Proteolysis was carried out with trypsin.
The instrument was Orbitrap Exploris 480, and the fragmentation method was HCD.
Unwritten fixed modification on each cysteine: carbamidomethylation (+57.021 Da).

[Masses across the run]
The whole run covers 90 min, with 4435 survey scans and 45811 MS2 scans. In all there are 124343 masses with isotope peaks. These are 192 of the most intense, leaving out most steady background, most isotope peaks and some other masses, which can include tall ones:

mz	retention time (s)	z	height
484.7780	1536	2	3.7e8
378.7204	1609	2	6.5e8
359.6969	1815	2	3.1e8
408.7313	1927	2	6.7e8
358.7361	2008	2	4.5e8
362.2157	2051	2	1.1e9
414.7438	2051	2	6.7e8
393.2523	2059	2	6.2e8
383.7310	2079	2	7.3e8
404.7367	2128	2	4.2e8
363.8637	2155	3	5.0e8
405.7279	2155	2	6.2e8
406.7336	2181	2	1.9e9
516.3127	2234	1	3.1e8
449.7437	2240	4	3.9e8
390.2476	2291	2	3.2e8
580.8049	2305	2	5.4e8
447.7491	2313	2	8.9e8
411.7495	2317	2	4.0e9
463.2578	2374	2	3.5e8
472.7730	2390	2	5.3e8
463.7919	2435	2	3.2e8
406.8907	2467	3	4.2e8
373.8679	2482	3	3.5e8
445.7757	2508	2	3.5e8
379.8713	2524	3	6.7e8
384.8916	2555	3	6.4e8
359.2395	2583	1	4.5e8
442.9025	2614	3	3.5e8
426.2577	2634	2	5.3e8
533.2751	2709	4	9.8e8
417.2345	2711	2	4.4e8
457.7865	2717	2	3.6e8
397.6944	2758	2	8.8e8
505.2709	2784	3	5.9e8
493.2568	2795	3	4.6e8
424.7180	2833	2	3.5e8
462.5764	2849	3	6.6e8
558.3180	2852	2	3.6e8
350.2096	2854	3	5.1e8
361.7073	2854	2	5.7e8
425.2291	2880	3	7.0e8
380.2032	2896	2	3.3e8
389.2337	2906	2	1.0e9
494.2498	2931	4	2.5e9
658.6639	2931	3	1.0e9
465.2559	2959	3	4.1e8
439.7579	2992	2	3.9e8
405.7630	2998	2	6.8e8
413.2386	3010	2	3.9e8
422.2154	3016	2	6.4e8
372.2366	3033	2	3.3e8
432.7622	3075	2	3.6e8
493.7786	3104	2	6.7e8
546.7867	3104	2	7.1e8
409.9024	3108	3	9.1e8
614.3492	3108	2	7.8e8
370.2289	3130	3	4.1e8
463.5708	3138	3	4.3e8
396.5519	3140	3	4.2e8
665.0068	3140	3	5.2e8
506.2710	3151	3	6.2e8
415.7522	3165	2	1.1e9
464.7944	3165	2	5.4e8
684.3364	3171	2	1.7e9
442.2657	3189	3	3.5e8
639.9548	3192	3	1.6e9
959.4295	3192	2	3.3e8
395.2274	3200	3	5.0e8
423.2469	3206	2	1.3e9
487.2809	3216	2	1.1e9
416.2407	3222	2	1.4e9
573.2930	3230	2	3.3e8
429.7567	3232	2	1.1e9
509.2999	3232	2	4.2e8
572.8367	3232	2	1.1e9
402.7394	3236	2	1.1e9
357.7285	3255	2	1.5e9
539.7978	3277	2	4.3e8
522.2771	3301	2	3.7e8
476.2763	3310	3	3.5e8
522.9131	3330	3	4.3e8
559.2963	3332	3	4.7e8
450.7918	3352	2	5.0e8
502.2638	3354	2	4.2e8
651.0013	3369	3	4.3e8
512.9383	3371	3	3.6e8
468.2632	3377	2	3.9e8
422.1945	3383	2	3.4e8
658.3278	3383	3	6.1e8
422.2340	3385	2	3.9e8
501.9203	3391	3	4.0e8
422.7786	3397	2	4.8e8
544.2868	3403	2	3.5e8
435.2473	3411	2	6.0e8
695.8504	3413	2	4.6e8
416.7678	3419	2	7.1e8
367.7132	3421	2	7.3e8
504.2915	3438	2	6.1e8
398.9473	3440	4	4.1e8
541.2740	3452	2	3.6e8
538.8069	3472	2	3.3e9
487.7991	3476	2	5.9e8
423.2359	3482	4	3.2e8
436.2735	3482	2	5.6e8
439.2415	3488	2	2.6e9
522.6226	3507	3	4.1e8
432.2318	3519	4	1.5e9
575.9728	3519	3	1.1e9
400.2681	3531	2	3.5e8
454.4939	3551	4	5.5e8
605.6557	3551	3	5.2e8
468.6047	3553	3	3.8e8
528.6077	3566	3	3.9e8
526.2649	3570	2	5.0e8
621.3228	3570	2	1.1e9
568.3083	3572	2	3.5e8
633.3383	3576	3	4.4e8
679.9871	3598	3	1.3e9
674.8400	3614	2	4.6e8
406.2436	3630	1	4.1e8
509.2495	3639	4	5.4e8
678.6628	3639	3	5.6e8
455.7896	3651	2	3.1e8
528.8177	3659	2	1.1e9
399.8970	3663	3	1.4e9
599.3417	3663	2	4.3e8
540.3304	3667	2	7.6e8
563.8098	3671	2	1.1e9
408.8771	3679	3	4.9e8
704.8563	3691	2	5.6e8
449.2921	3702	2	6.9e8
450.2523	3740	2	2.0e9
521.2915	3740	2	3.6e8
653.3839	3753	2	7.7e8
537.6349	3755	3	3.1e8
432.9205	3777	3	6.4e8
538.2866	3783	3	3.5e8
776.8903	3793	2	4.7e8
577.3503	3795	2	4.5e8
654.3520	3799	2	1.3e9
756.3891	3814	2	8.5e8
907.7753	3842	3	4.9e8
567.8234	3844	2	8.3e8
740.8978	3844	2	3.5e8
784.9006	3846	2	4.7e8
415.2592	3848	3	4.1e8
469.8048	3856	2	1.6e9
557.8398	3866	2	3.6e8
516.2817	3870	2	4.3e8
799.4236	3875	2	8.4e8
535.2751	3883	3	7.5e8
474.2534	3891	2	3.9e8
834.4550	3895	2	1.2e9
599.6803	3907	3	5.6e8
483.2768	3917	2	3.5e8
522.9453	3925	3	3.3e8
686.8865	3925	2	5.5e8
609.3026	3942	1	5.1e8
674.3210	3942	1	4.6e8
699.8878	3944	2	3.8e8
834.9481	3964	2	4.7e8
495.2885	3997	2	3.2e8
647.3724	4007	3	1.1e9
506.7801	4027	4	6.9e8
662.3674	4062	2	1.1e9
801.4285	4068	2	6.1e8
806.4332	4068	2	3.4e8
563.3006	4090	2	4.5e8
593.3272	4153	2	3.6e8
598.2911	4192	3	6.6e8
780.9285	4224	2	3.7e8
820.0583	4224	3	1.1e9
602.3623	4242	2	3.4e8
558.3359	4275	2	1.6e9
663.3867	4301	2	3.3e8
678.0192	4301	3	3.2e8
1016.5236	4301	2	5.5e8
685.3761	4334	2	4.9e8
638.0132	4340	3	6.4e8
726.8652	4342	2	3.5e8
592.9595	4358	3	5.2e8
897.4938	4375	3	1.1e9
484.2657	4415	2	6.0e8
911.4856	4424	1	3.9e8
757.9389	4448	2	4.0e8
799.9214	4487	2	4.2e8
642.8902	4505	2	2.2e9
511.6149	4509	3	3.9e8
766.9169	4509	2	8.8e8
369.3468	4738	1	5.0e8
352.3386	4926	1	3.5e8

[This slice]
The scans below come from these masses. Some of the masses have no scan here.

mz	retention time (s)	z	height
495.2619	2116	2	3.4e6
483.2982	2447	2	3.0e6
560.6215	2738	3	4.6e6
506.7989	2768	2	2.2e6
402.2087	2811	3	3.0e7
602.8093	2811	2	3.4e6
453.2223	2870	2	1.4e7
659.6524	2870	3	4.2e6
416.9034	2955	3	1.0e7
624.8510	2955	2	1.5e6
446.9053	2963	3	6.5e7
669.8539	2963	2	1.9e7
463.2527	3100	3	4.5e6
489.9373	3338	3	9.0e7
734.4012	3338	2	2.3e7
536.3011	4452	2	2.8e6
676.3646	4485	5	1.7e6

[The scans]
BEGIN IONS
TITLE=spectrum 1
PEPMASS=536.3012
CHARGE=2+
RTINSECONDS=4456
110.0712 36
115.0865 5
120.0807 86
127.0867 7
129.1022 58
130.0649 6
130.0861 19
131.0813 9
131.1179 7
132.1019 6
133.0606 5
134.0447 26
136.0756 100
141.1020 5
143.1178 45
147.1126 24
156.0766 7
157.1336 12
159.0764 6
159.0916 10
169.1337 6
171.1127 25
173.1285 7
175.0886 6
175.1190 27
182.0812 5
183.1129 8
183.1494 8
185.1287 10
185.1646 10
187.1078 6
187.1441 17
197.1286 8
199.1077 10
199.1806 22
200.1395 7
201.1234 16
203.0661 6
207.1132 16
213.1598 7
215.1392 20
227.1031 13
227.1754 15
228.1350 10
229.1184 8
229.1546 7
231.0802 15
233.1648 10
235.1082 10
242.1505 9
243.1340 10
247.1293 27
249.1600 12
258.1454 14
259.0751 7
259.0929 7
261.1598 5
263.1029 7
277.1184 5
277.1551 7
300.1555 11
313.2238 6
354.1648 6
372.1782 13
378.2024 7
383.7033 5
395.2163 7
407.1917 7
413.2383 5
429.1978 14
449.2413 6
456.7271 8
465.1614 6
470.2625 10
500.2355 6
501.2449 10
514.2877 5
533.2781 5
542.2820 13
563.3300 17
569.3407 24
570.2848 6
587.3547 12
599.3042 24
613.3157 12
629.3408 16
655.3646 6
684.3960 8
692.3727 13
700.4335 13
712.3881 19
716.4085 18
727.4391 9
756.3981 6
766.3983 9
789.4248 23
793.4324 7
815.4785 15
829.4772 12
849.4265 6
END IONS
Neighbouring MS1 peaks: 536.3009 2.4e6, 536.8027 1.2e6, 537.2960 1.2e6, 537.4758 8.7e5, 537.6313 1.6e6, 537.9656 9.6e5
Best candidate: unassigned

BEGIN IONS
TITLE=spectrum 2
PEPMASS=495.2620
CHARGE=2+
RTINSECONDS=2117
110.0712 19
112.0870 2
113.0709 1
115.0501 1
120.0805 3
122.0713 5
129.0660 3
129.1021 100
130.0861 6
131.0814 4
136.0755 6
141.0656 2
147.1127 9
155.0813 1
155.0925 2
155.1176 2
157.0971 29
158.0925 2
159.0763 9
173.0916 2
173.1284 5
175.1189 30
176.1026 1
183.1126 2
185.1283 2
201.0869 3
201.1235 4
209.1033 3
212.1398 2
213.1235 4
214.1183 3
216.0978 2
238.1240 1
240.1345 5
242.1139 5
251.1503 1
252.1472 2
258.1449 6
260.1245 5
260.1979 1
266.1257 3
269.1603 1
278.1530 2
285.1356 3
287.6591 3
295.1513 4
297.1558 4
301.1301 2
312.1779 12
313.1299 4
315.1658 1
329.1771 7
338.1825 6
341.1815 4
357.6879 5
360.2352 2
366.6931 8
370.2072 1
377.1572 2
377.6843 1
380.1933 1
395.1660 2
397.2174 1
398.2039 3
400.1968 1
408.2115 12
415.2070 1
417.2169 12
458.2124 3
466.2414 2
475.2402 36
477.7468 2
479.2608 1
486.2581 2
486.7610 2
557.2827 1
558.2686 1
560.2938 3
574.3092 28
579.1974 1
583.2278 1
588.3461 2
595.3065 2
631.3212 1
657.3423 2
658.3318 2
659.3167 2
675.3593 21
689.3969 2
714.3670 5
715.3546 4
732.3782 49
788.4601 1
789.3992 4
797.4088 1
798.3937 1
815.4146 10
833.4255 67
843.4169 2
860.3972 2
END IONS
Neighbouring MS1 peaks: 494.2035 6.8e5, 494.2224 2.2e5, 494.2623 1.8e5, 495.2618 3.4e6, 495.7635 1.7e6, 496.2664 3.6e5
Best candidate: GVTGTVYHR
Confidence: 99%
Peak annotations:
immonium H 110.07
immonium R-NH3 112.09
a2 129.10
TG-CO internal 131.08
immonium Y 136.08
TG-H2O internal 141.07
b2 157.10
y1-NH3 158.09
TG internal 159.08
VT-CO internal 173.13
y1 175.12
VT-H2O internal 183.11
VT internal 201.12
b3-H2O 240.13
TGT-H2O internal 242.11
b3 258.14
TGT internal 260.12
y4²⁺ 287.66
y2-NH3 295.15
b4-H2O 297.16
YH internal 301.13
y2 312.18
b4 315.17
y5-H2O²⁺ 329.18
y5²⁺ 338.18
y6-H2O²⁺ 357.69
y6²⁺ 366.69
b5-H2O 398.20
VYH internal 400.20
y7²⁺ 417.22
y3-NH3 458.21
y3 475.24
p-H2O²⁺ 486.26
p-H2O²⁺ 13C 486.76
y4-NH3 557.28
y4 574.31
y5-H2O 657.34
y5-NH3 658.33
y5 675.36
y6-H2O 714.37
y6-NH3 715.35
y6 732.38
y7 833.43

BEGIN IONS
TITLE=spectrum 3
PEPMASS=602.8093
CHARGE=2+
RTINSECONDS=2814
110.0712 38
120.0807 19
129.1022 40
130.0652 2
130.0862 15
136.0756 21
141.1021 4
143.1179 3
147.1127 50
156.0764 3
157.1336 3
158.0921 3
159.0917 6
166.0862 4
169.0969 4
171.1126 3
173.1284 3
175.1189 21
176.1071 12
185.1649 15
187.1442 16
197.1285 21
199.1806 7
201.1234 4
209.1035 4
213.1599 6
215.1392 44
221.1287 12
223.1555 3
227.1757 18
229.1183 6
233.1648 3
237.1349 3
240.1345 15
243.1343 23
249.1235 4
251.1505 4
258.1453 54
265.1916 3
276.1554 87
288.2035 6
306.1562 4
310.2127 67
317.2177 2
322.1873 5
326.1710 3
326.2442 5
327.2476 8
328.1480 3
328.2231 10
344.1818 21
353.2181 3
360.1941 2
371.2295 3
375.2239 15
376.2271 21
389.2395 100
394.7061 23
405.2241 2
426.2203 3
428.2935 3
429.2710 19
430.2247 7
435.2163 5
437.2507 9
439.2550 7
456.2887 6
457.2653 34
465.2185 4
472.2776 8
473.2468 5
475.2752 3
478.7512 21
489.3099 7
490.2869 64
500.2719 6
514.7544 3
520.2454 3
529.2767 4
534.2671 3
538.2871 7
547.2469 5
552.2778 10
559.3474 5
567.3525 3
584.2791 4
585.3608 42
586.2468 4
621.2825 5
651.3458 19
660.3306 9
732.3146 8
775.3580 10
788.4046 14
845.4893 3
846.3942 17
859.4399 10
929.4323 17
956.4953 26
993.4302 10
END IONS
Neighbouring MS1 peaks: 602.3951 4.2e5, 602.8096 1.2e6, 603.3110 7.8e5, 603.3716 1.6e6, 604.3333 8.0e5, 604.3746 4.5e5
Best candidate: FTPAHVDYVR
Confidence: 99%
Peak annotations:
immonium H 110.07
immonium F 120.08
immonium Y 136.08
y1-NH3 158.09
y1 175.12
a2 221.13
b2 249.12
y6²⁺ 394.71
y7²⁺ 430.22
y3 437.25
y8²⁺ 478.75
y9²⁺ 529.28
y4-H2O 534.27
y4 552.28
y5 651.35
y6 788.40
y7 859.44
y8 956.50

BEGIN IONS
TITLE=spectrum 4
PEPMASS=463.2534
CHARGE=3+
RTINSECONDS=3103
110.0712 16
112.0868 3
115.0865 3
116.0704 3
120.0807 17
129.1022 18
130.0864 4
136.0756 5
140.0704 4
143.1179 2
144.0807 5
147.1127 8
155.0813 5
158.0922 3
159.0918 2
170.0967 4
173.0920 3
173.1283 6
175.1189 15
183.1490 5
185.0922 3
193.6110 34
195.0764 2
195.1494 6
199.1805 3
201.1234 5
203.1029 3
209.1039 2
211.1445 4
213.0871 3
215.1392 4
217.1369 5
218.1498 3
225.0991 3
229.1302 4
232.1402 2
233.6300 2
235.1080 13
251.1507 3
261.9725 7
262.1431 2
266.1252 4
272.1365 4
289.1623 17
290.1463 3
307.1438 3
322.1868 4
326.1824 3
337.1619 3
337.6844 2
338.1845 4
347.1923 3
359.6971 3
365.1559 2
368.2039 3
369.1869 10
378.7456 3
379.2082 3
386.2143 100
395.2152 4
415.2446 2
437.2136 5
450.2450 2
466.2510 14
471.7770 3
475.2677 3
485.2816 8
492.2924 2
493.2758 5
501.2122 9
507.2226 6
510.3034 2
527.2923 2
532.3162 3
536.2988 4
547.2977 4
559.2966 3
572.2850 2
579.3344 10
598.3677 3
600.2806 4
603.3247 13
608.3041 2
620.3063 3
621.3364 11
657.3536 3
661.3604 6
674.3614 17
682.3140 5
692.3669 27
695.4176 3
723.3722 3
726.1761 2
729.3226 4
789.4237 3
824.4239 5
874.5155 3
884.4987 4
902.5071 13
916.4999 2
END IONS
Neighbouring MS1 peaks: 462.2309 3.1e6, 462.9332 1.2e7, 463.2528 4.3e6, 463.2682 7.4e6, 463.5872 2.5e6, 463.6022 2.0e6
Best candidate: ETGALSHLLPGHR
Confidence: 90%
Peak annotations:
immonium H 110.07
immonium R-NH3 112.09
y1-NH3 158.09
y1 175.12
a2 203.10
b2-H2O 213.09
y4²⁺ 233.63
y7²⁺ 415.24
y8-NH3²⁺ 450.25
y4 466.25
y5 579.33
y12-NH3²⁺ 621.34
y8 916.50
Probably mixed in: EILHQAPLVPGGR (3+, m/z 462.93): y2 232.14, y3 289.16, y4 386.21, y5 485.28, b4 493.28, y6 598.37, b6 692.37, y7 695.42, b7 789.42, b8 902.51

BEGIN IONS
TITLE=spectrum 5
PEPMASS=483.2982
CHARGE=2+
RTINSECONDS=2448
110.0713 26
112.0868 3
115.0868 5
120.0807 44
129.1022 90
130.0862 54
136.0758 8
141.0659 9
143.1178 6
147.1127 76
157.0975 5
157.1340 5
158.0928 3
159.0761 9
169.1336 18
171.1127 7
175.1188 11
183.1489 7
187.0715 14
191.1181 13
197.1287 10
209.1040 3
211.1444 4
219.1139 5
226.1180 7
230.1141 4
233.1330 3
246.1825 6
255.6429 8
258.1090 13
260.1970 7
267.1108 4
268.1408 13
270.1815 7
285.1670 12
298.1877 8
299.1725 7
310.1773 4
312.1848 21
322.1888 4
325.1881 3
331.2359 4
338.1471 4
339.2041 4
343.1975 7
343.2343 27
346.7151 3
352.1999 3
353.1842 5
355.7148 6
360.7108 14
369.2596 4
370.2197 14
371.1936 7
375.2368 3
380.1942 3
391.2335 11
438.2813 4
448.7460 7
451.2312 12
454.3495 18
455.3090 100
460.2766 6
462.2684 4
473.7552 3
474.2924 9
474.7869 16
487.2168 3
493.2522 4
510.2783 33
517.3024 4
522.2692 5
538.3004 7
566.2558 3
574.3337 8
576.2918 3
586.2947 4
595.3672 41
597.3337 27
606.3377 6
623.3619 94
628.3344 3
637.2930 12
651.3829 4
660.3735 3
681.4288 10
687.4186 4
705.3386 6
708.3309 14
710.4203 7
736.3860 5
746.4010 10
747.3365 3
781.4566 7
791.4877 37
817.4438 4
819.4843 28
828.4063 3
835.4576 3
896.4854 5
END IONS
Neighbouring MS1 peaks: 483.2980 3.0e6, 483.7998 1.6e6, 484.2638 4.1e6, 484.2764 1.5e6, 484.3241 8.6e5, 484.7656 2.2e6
Best candidate: QRPQLPVK
Confidence: 95%
Peak annotations:
immonium R-NH3 112.09
y1-H2O 129.10
y1-NH3 130.09
y1 147.11
y2 246.18
b4²⁺ 255.64
b2-NH3 268.14
b2 285.17
b5²⁺ 312.18
PQL internal 339.20
y3 343.23
b6-NH3²⁺ 352.20
b6²⁺ 360.71
p-H2O²⁺ 474.29
p-NH3²⁺ 474.79
b4-NH3 493.25
b4 510.28
a5 595.37
b5-NH3 606.34
b5 623.36
y6 681.43
a7 791.49
b7 819.48

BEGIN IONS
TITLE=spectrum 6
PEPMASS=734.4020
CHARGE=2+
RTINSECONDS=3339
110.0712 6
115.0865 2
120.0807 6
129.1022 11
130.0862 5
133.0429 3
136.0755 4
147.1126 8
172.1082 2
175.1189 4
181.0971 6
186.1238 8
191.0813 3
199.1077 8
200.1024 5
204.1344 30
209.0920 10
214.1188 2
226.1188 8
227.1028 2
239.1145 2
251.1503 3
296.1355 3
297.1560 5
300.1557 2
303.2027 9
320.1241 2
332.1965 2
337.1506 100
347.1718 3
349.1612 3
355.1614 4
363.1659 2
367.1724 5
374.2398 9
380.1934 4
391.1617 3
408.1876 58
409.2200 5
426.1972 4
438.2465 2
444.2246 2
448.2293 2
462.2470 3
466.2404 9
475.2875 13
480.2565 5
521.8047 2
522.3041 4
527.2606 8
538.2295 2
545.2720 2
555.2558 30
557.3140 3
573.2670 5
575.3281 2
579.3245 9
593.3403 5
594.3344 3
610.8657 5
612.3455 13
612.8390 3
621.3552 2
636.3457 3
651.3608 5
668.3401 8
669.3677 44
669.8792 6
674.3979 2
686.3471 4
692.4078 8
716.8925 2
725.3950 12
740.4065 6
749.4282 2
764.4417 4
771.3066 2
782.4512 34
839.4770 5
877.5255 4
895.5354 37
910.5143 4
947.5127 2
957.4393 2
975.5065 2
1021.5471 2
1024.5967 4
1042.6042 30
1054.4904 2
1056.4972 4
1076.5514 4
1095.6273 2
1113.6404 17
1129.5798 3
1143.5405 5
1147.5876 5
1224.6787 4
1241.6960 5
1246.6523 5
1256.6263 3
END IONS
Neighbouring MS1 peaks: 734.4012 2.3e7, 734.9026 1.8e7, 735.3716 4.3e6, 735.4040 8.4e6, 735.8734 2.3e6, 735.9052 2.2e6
Best candidate: EPQAFLLGHTAVGK
Confidence: 99%
Peak annotations:
immonium H 110.07
immonium F 120.08
y1-H2O 129.10
y1-NH3 130.09
y1 147.11
QA-CO internal 172.11
y2-H2O 186.12
a2 199.11
QA internal 200.10
y2 204.13
b2-H2O 209.09
PQ internal 226.12
b2 227.10
HT internal 239.11
GHT internal 296.14
PQA internal 297.16
y3 303.20
AFL internal 332.20
b3-H2O 337.15
QAF internal 347.17
b3 355.16
GHTA internal 367.17
y4 374.24
b4-H2O 408.19
LGHT internal 409.22
b4 426.20
PQAF internal 444.22
y5 475.29
y10²⁺ 521.80
a5 545.27
b5-H2O 555.26
b5 573.27
y6-H2O 594.33
y6 612.35
y12-NH3²⁺ 612.84
y12²⁺ 621.36
y7-H2O 651.36
b6-H2O 668.34
y7 669.37
y13²⁺ 669.88
b6 686.35
p-H2O²⁺ 725.40
y8-H2O 764.44
y8 782.45
y9-H2O 877.53
y9 895.54
b9-H2O 975.51
y10-H2O 1024.60
y10 1042.60
b10-H2O 1076.55
y11-H2O 1095.63
y11 1113.64
b11-H2O 1147.59
y12-NH3 1224.68
y12 1241.70
b12-H2O 1246.65

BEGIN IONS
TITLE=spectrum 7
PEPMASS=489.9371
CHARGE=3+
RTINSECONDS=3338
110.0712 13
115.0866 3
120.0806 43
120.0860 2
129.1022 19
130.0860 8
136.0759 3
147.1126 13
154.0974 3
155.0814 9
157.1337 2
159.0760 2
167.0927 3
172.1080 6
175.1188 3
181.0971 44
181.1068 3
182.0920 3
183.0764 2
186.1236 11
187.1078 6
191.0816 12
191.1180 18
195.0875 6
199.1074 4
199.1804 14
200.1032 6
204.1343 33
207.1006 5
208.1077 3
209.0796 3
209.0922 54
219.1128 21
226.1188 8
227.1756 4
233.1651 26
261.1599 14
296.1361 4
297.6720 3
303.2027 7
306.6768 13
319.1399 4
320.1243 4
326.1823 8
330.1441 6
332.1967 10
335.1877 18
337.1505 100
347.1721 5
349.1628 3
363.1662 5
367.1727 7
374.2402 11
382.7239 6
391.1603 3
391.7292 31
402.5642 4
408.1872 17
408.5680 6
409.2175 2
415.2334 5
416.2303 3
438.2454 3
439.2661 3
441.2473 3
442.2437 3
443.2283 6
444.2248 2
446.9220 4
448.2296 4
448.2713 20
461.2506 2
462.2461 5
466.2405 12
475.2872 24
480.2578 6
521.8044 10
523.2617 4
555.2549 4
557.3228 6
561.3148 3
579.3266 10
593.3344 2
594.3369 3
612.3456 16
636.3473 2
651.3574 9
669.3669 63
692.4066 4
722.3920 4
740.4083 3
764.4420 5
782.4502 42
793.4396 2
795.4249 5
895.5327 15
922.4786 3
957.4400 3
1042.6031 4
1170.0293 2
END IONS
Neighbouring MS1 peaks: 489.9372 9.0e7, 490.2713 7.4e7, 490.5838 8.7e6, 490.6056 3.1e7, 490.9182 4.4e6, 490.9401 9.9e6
The same neutral mass as scan 6, in a different charge state and at about the same time. The peaks in common include scan 6's y4, y5, y6, y7, y8, y9, y10 and y10²⁺.
Best candidate: EPQAFLLGHTAVGK
Confidence: 99%
Peak annotations:
immonium H 110.07
immonium F 120.08
y1-H2O 129.10
y1-NH3 130.09
y1 147.11
GH-CO internal 167.09
QA-CO internal 172.11
y2-H2O 186.12
y2-NH3 187.11
AF-CO internal 191.12
GH internal 195.09
a2 199.11
LL-CO internal 199.18
QA internal 200.10
y2 204.13
b2-H2O 209.09
AF internal 219.11
PQ internal 226.12
LL internal 227.18
FL-CO internal 233.17
FL internal 261.16
GHT internal 296.14
y6-H2O²⁺ 297.67
y3 303.20
y6²⁺ 306.68
y7-H2O²⁺ 326.18
AFL internal 332.20
y7²⁺ 335.19
b3-H2O 337.15
QAF internal 347.17
GHTA internal 367.17
y4 374.24
y8-H2O²⁺ 382.72
y8²⁺ 391.73
b4-H2O 408.19
LGHT internal 409.22
y9-H2O²⁺ 439.27
PQAF internal 444.22
y13³⁺ 446.92
y9²⁺ 448.27
y5 475.29
y10²⁺ 521.80
b5-H2O 555.25
y11²⁺ 557.32
y6-H2O 594.34
y6 612.35
y7-H2O 651.36
y7 669.37
y8-H2O 764.44
y8 782.45
y9 895.53
y10 1042.60

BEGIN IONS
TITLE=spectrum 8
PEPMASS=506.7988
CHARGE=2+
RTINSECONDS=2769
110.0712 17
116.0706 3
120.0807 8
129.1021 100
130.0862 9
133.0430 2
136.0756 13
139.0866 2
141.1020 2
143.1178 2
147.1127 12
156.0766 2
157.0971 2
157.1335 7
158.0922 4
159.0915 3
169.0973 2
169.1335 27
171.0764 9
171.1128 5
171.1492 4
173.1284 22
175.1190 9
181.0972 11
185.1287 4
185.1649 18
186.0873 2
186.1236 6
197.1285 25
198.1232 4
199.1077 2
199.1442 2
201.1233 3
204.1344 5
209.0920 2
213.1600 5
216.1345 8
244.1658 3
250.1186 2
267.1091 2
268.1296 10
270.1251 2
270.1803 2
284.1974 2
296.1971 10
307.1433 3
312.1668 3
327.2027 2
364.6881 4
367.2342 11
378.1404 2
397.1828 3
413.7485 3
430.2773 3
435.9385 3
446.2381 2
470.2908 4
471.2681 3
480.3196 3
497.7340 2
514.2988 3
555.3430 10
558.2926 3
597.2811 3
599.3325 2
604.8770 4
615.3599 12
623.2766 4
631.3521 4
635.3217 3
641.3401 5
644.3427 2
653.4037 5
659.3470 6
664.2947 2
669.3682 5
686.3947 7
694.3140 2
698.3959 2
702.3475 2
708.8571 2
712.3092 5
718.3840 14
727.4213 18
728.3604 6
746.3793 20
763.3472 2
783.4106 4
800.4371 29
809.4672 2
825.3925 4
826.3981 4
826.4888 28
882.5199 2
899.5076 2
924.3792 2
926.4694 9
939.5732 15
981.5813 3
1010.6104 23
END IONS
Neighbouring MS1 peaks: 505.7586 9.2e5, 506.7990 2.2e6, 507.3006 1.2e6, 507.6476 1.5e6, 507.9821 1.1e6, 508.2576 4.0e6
Best candidate: LVNAGQALAR
Confidence: 90%
Peak annotations:
y1-NH3 158.09
y1 175.12
a2 185.16
b2 213.16
b3 327.20
y4 430.28
y6 615.36
y7-NH3 669.37
y7 686.39
y8-NH3 783.41
y8 800.44
y9 899.51
Probably mixed in: SKPVVAIVGRPNVGK (3+, m/z 507.65): y1 147.11, y2 204.13, b2 216.13, y5 514.30, y7 727.42, y8 826.49, y9 939.57, y10 1010.61

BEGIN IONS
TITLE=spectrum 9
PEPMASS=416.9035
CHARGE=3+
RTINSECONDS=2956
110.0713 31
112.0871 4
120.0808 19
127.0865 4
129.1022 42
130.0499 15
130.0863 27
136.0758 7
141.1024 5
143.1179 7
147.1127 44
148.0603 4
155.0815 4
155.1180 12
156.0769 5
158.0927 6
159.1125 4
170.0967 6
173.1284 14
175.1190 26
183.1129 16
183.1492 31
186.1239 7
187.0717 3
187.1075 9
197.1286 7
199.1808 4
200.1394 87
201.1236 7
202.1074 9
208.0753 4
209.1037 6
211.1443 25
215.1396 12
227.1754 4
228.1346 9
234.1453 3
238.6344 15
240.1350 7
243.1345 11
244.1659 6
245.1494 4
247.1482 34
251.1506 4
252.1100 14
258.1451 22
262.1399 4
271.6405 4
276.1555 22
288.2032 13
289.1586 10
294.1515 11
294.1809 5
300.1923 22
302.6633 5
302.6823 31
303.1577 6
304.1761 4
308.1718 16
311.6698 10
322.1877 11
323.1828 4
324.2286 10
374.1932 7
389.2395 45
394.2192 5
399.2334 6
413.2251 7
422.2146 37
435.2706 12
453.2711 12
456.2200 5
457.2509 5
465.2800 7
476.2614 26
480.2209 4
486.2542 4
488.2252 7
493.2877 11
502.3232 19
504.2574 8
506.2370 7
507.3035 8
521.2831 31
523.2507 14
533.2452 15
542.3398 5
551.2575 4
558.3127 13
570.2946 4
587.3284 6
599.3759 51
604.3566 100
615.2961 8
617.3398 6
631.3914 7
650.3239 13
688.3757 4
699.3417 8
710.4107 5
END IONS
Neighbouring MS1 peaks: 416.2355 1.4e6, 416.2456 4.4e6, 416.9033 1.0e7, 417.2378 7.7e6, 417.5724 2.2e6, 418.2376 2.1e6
Best candidate: GLHNVEPILEK
Confidence: 99%
Peak annotations:
immonium H 110.07
y1-H2O 129.10
y1-NH3 130.09
a2 143.12
y1 147.11
y2-H2O 258.15
y2 276.16
y5²⁺ 300.19
b3 308.17
PIL internal 324.23
b7²⁺ 374.19
y3 389.24
a4 394.22
b4 422.21
EPIL internal 453.27
HNVE internal 480.22
a5 493.29
y4 502.32
b5-NH3 504.26
b5 521.28
y5 599.38
b6 650.32
y6-H2O 710.41

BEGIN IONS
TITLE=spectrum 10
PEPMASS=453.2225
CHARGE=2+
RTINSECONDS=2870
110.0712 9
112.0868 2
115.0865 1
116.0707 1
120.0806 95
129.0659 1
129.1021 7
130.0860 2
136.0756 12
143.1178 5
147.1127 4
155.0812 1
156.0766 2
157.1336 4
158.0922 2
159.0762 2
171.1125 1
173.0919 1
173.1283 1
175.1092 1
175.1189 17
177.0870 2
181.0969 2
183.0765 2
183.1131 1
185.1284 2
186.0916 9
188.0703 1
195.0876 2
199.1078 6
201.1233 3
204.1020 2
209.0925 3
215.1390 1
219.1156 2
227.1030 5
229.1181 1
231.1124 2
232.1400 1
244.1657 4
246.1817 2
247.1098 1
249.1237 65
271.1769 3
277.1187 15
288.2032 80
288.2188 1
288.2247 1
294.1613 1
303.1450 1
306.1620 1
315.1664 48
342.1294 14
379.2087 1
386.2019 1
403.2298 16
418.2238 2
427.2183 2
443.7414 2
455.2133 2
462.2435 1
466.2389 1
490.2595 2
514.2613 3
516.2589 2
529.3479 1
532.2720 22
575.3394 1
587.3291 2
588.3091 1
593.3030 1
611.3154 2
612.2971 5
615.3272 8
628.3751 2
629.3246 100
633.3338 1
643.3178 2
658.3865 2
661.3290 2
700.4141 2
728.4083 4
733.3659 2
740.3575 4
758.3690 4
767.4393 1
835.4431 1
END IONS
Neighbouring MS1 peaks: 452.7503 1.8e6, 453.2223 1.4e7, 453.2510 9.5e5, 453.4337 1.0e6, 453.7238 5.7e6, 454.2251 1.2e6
Best candidate: FEPEDIR
Confidence: 99%
Peak annotations:
immonium R-NH3 112.09
immonium F 120.08
y1-NH3 158.09
y1 175.12
EP-CO internal 199.11
DI-CO internal 201.12
EP-H2O internal 209.09
EP internal 227.10
DI internal 229.12
a2 249.12
y2-NH3 271.18
b2 277.12
y2 288.20
y5-H2O²⁺ 306.16
y5²⁺ 315.17
PED internal 342.13
y3-NH3 386.20
y3 403.23
PEDI internal 455.21
y4-H2O 514.26
y4 532.27
y5-H2O 611.32
y5-NH3 612.30
y5 629.32
y6-H2O 740.36
y6 758.37

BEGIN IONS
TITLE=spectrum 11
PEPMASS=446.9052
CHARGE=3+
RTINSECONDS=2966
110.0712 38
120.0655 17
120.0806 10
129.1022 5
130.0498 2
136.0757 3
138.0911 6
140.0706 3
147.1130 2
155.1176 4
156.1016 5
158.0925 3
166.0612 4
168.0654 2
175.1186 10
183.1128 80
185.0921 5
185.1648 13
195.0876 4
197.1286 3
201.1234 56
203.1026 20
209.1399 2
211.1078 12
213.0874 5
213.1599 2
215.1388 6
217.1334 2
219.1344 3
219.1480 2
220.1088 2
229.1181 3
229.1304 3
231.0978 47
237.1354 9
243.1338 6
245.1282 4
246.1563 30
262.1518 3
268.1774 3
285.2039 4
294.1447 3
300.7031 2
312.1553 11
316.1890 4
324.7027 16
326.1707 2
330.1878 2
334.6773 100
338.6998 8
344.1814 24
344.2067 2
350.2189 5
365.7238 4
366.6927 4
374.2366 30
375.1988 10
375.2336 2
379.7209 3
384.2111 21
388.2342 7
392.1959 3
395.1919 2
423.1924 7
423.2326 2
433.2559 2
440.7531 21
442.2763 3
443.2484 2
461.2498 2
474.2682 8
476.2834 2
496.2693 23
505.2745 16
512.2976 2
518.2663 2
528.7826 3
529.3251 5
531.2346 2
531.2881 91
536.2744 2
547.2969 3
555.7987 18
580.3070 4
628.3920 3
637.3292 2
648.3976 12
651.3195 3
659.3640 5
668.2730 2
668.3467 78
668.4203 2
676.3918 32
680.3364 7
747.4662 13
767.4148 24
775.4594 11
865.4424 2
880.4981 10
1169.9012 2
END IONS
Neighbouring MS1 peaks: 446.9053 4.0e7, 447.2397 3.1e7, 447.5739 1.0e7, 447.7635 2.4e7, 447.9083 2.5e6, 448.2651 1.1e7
Best candidate: EVTELVHGVEAR
Confidence: 99%
Peak annotations:
immonium H 110.07
y1-NH3 158.09
y1 175.12
LV-CO internal 185.16
HG internal 195.09
a2 201.12
TE-CO internal 203.10
VH-CO internal 209.14
b2-H2O 211.11
TE-H2O internal 213.09
LV internal 213.16
EL-CO internal 215.14
b2 229.12
y2-NH3 229.13
TE internal 231.10
VH internal 237.14
EL internal 243.13
y2 246.16
b3-H2O 312.16
TEL-H2O internal 326.17
y6²⁺ 334.68
TEL internal 344.18
LVH internal 350.22
y3 375.20
y7²⁺ 384.21
y8²⁺ 440.75
VTEL internal 443.25
y4 474.27
y9-H2O²⁺ 496.27
y9²⁺ 505.27
y5 531.29
y10²⁺ 555.80
y6-NH3 651.32
y6 668.35
y7 767.41
b8 865.44
y8 880.50

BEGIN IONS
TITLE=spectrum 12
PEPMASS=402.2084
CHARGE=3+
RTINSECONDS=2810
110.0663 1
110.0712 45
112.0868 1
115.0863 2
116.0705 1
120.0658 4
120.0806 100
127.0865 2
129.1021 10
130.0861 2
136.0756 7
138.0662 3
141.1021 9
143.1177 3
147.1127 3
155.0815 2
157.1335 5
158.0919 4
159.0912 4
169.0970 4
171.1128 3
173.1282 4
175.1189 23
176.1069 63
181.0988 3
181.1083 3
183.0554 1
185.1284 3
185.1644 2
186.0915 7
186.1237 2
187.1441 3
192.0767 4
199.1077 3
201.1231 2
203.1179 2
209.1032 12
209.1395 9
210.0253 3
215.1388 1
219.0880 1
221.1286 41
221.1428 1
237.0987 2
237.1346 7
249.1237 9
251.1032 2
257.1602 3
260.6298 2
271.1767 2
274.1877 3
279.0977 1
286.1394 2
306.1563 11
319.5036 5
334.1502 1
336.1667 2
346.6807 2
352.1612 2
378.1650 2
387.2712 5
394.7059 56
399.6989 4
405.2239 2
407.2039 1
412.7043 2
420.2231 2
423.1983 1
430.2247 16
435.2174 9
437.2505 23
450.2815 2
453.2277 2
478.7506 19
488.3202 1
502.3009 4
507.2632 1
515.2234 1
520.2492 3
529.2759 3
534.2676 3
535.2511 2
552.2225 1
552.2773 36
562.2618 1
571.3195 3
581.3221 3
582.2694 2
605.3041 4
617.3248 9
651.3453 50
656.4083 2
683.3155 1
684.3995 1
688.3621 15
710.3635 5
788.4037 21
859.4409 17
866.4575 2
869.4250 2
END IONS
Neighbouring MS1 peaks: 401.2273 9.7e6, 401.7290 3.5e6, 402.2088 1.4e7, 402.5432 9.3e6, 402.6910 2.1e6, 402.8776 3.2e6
Same neutral mass as scan 3, in a different charge state and at about the same time. Shared peaks include that scan's y4, y5, y6, y6²⁺, y7, y7²⁺, y8²⁺ and y9²⁺.
Best candidate: FTPAHVDYVR
Confidence: 99%
Peak annotations:
immonium H 110.07
immonium R-NH3 112.09
immonium F 120.08
immonium Y 136.08
PA-CO internal 141.10
y1-NH3 158.09
PA internal 169.10
TP-CO internal 171.11
y1 175.12
TP-H2O internal 181.10
AH-CO internal 181.11
TP internal 199.11
AH internal 209.10
HV-CO internal 209.14
a2 221.13
HV internal 237.13
b2 249.12
DY-CO internal 251.10
y2-NH3 257.16
y2 274.19
DY internal 279.10
PAH internal 306.16
y8³⁺ 319.50
HVD internal 352.16
VDY internal 378.17
y6²⁺ 394.71
PAHV internal 405.22
TPAH internal 407.20
y3-NH3 420.22
AHVD internal 423.20
y7²⁺ 430.22
y3 437.25
y8²⁺ 478.75
HVDY internal 515.22
PAHVD internal 520.25
y9²⁺ 529.28
y4-H2O 534.27
y4-NH3 535.25
y4 552.28
y5 651.35
PAHVDY internal 683.32
y6 788.40
y7 859.44
Probably mixed in: IADDVLR (2+, m/z 401.23): b2 185.13, y3 387.27, y4 502.30, y5 617.32, y6 688.36

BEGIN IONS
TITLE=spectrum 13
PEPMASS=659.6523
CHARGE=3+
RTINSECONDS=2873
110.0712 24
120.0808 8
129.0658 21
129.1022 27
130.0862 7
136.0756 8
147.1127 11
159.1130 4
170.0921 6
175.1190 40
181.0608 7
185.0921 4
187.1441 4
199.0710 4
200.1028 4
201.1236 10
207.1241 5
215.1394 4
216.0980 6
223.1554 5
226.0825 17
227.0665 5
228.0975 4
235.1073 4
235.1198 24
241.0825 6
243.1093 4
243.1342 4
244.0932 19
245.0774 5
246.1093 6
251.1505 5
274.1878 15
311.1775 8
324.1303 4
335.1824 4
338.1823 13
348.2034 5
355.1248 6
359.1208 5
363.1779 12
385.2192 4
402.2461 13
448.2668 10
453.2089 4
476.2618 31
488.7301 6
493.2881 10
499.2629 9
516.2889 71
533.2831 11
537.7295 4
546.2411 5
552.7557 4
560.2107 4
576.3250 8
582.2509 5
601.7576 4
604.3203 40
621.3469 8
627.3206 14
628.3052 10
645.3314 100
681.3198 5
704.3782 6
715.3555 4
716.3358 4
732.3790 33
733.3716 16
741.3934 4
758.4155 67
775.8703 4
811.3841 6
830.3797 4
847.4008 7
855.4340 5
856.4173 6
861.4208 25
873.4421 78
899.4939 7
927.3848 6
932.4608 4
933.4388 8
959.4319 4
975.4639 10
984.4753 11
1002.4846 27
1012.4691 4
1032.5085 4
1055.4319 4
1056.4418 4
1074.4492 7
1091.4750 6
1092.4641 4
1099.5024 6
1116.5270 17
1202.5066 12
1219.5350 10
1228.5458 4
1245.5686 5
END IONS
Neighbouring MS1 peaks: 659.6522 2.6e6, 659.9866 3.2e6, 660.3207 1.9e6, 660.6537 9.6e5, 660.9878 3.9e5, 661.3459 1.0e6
Best candidate: GAPHLGAQENEDLENQVR
Confidence: 99%
Peak annotations:
immonium H 110.07
b2 129.07
y1 175.12
AQ internal 200.10
PH-CO internal 207.12
LE-CO internal 215.14
EN-CO internal 216.10
HL-CO internal 223.16
EN-H2O internal 226.08
ED-H2O internal 227.07
PH internal 235.12
NQ internal 243.11
LE internal 243.13
EN internal 244.09
ED internal 245.08
HL internal 251.15
y2 274.19
a4 335.18
PHL internal 348.20
NED internal 359.12
b4 363.18
y3-NH3 385.22
y3 402.25
a5 448.27
b5 476.26
y4-NH3 499.26
y4 516.29
b6 533.28
b11²⁺ 552.76
a7 576.33
b12-NH3²⁺ 601.76
b7 604.32
y5-H2O 627.32
y5-NH3 628.31
y5 645.33
b8-NH3 715.36
b8 732.38
y6-NH3 741.39
y6 758.42
y7-H2O 855.43
y7-NH3 856.42
b9 861.42
y7 873.44
b10 975.46
y8-H2O 984.48
y8 1002.48
y9-NH3 1099.50
y9 1116.53
b12-NH3 1202.51
b12 1219.54
y10-NH3 1228.55
y10 1245.57

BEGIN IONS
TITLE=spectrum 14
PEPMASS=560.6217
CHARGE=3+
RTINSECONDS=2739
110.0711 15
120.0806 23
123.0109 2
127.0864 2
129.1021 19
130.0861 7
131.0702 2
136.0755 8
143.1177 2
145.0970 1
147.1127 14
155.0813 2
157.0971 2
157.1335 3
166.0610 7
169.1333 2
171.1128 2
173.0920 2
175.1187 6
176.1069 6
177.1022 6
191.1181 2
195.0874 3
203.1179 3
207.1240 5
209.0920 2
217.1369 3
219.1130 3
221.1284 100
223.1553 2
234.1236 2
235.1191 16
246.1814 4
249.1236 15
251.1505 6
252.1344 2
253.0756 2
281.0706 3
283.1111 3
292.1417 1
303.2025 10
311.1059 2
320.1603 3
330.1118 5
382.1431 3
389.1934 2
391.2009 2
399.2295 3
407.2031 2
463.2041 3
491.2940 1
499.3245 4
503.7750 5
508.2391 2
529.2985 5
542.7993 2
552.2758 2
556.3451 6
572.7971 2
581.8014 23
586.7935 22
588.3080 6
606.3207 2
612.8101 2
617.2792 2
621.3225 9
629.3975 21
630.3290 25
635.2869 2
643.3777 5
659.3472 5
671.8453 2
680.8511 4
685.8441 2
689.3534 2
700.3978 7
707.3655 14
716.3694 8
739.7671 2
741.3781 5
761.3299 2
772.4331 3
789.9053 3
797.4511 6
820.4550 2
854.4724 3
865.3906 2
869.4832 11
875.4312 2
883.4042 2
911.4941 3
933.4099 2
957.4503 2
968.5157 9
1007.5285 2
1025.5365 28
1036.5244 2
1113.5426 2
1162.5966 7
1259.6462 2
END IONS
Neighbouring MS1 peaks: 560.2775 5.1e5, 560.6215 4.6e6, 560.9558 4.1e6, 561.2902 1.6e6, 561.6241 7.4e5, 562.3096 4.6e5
Best candidate: TFATPHGGGGPGSGPVGVK
Confidence: 99%
Peak annotations:
immonium H 110.07
immonium F 120.08
GP-CO internal 127.09
y1-H2O 129.10
y1-NH3 130.09
AT-CO internal 145.10
y1 147.11
GP internal 155.08
VG internal 157.10
AT internal 173.09
FA-CO internal 191.12
HG internal 195.09
PH-CO internal 207.12
FA internal 219.11
a2 221.13
PH internal 235.12
y2 246.18
b2 249.12
PHG internal 292.14
y3 303.20
b3 320.16
y9²⁺ 399.23
ATPH internal 407.20
PHGGGG internal 463.20
y5 499.32
y6 556.35
y14-H2O²⁺ 572.80
y14²⁺ 581.80
y15-H2O²⁺ 621.32
y15²⁺ 630.33
y7 643.38
y16-H2O²⁺ 671.85
y16²⁺ 680.85
y8 700.40
y17-H2O²⁺ 707.37
y17²⁺ 716.37
y18²⁺ 789.91
y9 797.45
y10 854.47
b10-H2O 865.39
b10 883.40
y11 911.49
y12 968.52
y13-H2O 1007.53
y13 1025.54
y14 1162.60
y15 1259.65

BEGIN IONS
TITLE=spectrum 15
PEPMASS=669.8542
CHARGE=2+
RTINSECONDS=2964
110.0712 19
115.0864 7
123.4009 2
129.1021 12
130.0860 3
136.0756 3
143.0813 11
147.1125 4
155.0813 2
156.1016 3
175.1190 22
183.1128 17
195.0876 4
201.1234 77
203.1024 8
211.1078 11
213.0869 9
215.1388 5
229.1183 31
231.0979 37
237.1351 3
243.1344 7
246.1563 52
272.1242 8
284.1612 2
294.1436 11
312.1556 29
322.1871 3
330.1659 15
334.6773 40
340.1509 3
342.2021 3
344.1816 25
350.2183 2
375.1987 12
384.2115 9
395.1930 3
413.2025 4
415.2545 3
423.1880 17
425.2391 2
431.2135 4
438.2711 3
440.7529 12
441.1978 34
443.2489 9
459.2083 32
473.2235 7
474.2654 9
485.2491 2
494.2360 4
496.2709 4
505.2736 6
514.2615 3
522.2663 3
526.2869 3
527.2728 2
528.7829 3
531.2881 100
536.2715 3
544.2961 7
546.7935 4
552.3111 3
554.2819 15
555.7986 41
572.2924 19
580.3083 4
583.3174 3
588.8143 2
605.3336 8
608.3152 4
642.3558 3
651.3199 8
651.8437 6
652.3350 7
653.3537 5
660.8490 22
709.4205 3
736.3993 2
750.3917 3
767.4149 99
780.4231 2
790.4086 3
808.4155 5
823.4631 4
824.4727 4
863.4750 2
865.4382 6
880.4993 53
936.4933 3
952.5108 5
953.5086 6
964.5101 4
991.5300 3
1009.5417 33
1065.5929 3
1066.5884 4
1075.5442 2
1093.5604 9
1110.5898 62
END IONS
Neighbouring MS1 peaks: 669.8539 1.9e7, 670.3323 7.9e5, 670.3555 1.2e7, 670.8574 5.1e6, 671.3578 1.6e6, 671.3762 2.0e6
The same neutral mass as scan 11, in a different charge state and at about the same time. The peaks in common include scan 11's y5, y6²⁺, y7, y7²⁺, y8, y8²⁺, y9²⁺ and y10²⁺.
Best candidate: EVTELVHGVEAR
Confidence: 99%
Peak annotations:
immonium H 110.07
y1 175.12
HG internal 195.09
a2 201.12
TE-CO internal 203.10
b2-H2O 211.11
TE-H2O internal 213.09
EL-CO internal 215.14
b2 229.12
TE internal 231.10
VH internal 237.14
EL internal 243.13
y2 246.16
b3-H2O 312.16
b3 330.17
y6²⁺ 334.68
ELV internal 342.20
TEL internal 344.18
LVH internal 350.22
y3 375.20
y7²⁺ 384.21
a4 431.21
y8²⁺ 440.75
b4-H2O 441.20
VTEL internal 443.25
b4 459.21
y4 474.27
y9-H2O²⁺ 496.27
y9²⁺ 505.27
y5-NH3 514.26
y5 531.29
a5 544.30
y10-H2O²⁺ 546.79
b5-H2O 554.28
y10²⁺ 555.80
b5 572.29
y11²⁺ 605.33
y6-NH3 651.32
b6-H2O 653.35
p-H2O²⁺ 660.85
y7-NH3 750.39
y7 767.41
a7 780.42
b7-H2O 790.41
b7 808.42
y8-NH3 863.48
b8 865.44
y8 880.50
b9 964.51
y9-H2O 991.53
y9 1009.54
b10-H2O 1075.54
b10 1093.56
y10 1110.59

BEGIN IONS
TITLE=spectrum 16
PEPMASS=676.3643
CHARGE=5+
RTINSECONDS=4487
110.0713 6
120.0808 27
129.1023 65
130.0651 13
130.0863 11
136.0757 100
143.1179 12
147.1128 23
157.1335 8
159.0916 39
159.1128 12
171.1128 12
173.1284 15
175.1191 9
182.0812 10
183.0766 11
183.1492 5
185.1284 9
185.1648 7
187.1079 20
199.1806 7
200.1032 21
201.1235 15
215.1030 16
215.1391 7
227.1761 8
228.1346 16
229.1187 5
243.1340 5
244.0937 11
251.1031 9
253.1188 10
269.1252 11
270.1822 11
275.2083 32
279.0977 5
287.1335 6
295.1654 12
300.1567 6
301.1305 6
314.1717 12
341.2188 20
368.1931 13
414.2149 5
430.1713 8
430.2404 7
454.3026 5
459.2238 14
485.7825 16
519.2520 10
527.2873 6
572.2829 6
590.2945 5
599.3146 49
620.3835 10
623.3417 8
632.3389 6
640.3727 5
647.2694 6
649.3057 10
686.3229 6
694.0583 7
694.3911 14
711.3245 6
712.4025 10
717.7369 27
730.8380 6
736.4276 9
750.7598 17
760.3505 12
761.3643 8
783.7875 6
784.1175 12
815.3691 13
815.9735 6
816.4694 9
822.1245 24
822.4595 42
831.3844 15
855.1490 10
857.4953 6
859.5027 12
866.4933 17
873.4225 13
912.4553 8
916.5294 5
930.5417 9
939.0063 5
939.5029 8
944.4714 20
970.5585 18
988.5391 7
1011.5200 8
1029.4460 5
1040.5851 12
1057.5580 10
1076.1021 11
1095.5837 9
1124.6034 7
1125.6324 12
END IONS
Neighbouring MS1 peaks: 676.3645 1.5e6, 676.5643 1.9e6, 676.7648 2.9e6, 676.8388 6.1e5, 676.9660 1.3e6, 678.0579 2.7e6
Best candidate: AQSVWNEVDVVAGYKTYIDLIRPWLADKK
Confidence: 99%
Peak annotations:
y1-H2O 129.10
y1-NH3 130.09
immonium Y 136.08
y1 147.11
immonium W 159.09
b2-NH3 183.08
y3-NH3²⁺ 187.11
b2 200.10
VAG internal 228.13
b3-H2O 269.13
VVA internal 270.18
y2 275.21
b3 287.13
LAD internal 300.16
VDV internal 314.17
b4-H2O 368.19
WNE internal 430.17
b5 572.28
y10²⁺ 620.38
b6 686.32
y17³⁺ 694.06
y17³⁺ 13C 694.39
y18³⁺ 717.74
y19³⁺ 750.76
y20³⁺ 783.79
y20³⁺ 13C 784.12
b7 815.37
y13²⁺ 815.97
y13²⁺ 13C 816.47
y21³⁺ 822.12
y21³⁺ 13C 822.46
y22³⁺ 855.15
y7 857.50
y14²⁺ 866.49
y15²⁺ 930.54
y17²⁺ 1040.59
y18²⁺ 1076.10
y19²⁺ 1125.63

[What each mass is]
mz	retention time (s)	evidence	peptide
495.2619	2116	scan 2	GVTGTVYHR
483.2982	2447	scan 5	QRPQLPVK
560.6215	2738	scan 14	TFATPHGGGGPGSGPVGVK
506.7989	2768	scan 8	LVNAGQALAR
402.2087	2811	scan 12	FTPAHVDYVR
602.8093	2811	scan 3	FTPAHVDYVR
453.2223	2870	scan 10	FEPEDIR
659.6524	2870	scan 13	GAPHLGAQENEDLENQVR
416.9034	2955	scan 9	GLHNVEPILEK
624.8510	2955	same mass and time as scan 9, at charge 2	GLHNVEPILEK
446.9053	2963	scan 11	EVTELVHGVEAR
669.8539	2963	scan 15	EVTELVHGVEAR
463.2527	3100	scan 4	ETGALSHLLPGHR
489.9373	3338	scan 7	EPQAFLLGHTAVGK
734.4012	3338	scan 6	EPQAFLLGHTAVGK
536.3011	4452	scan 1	no label
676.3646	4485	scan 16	AQSVWNEVDVVAGYKTYIDLIRPWLADKK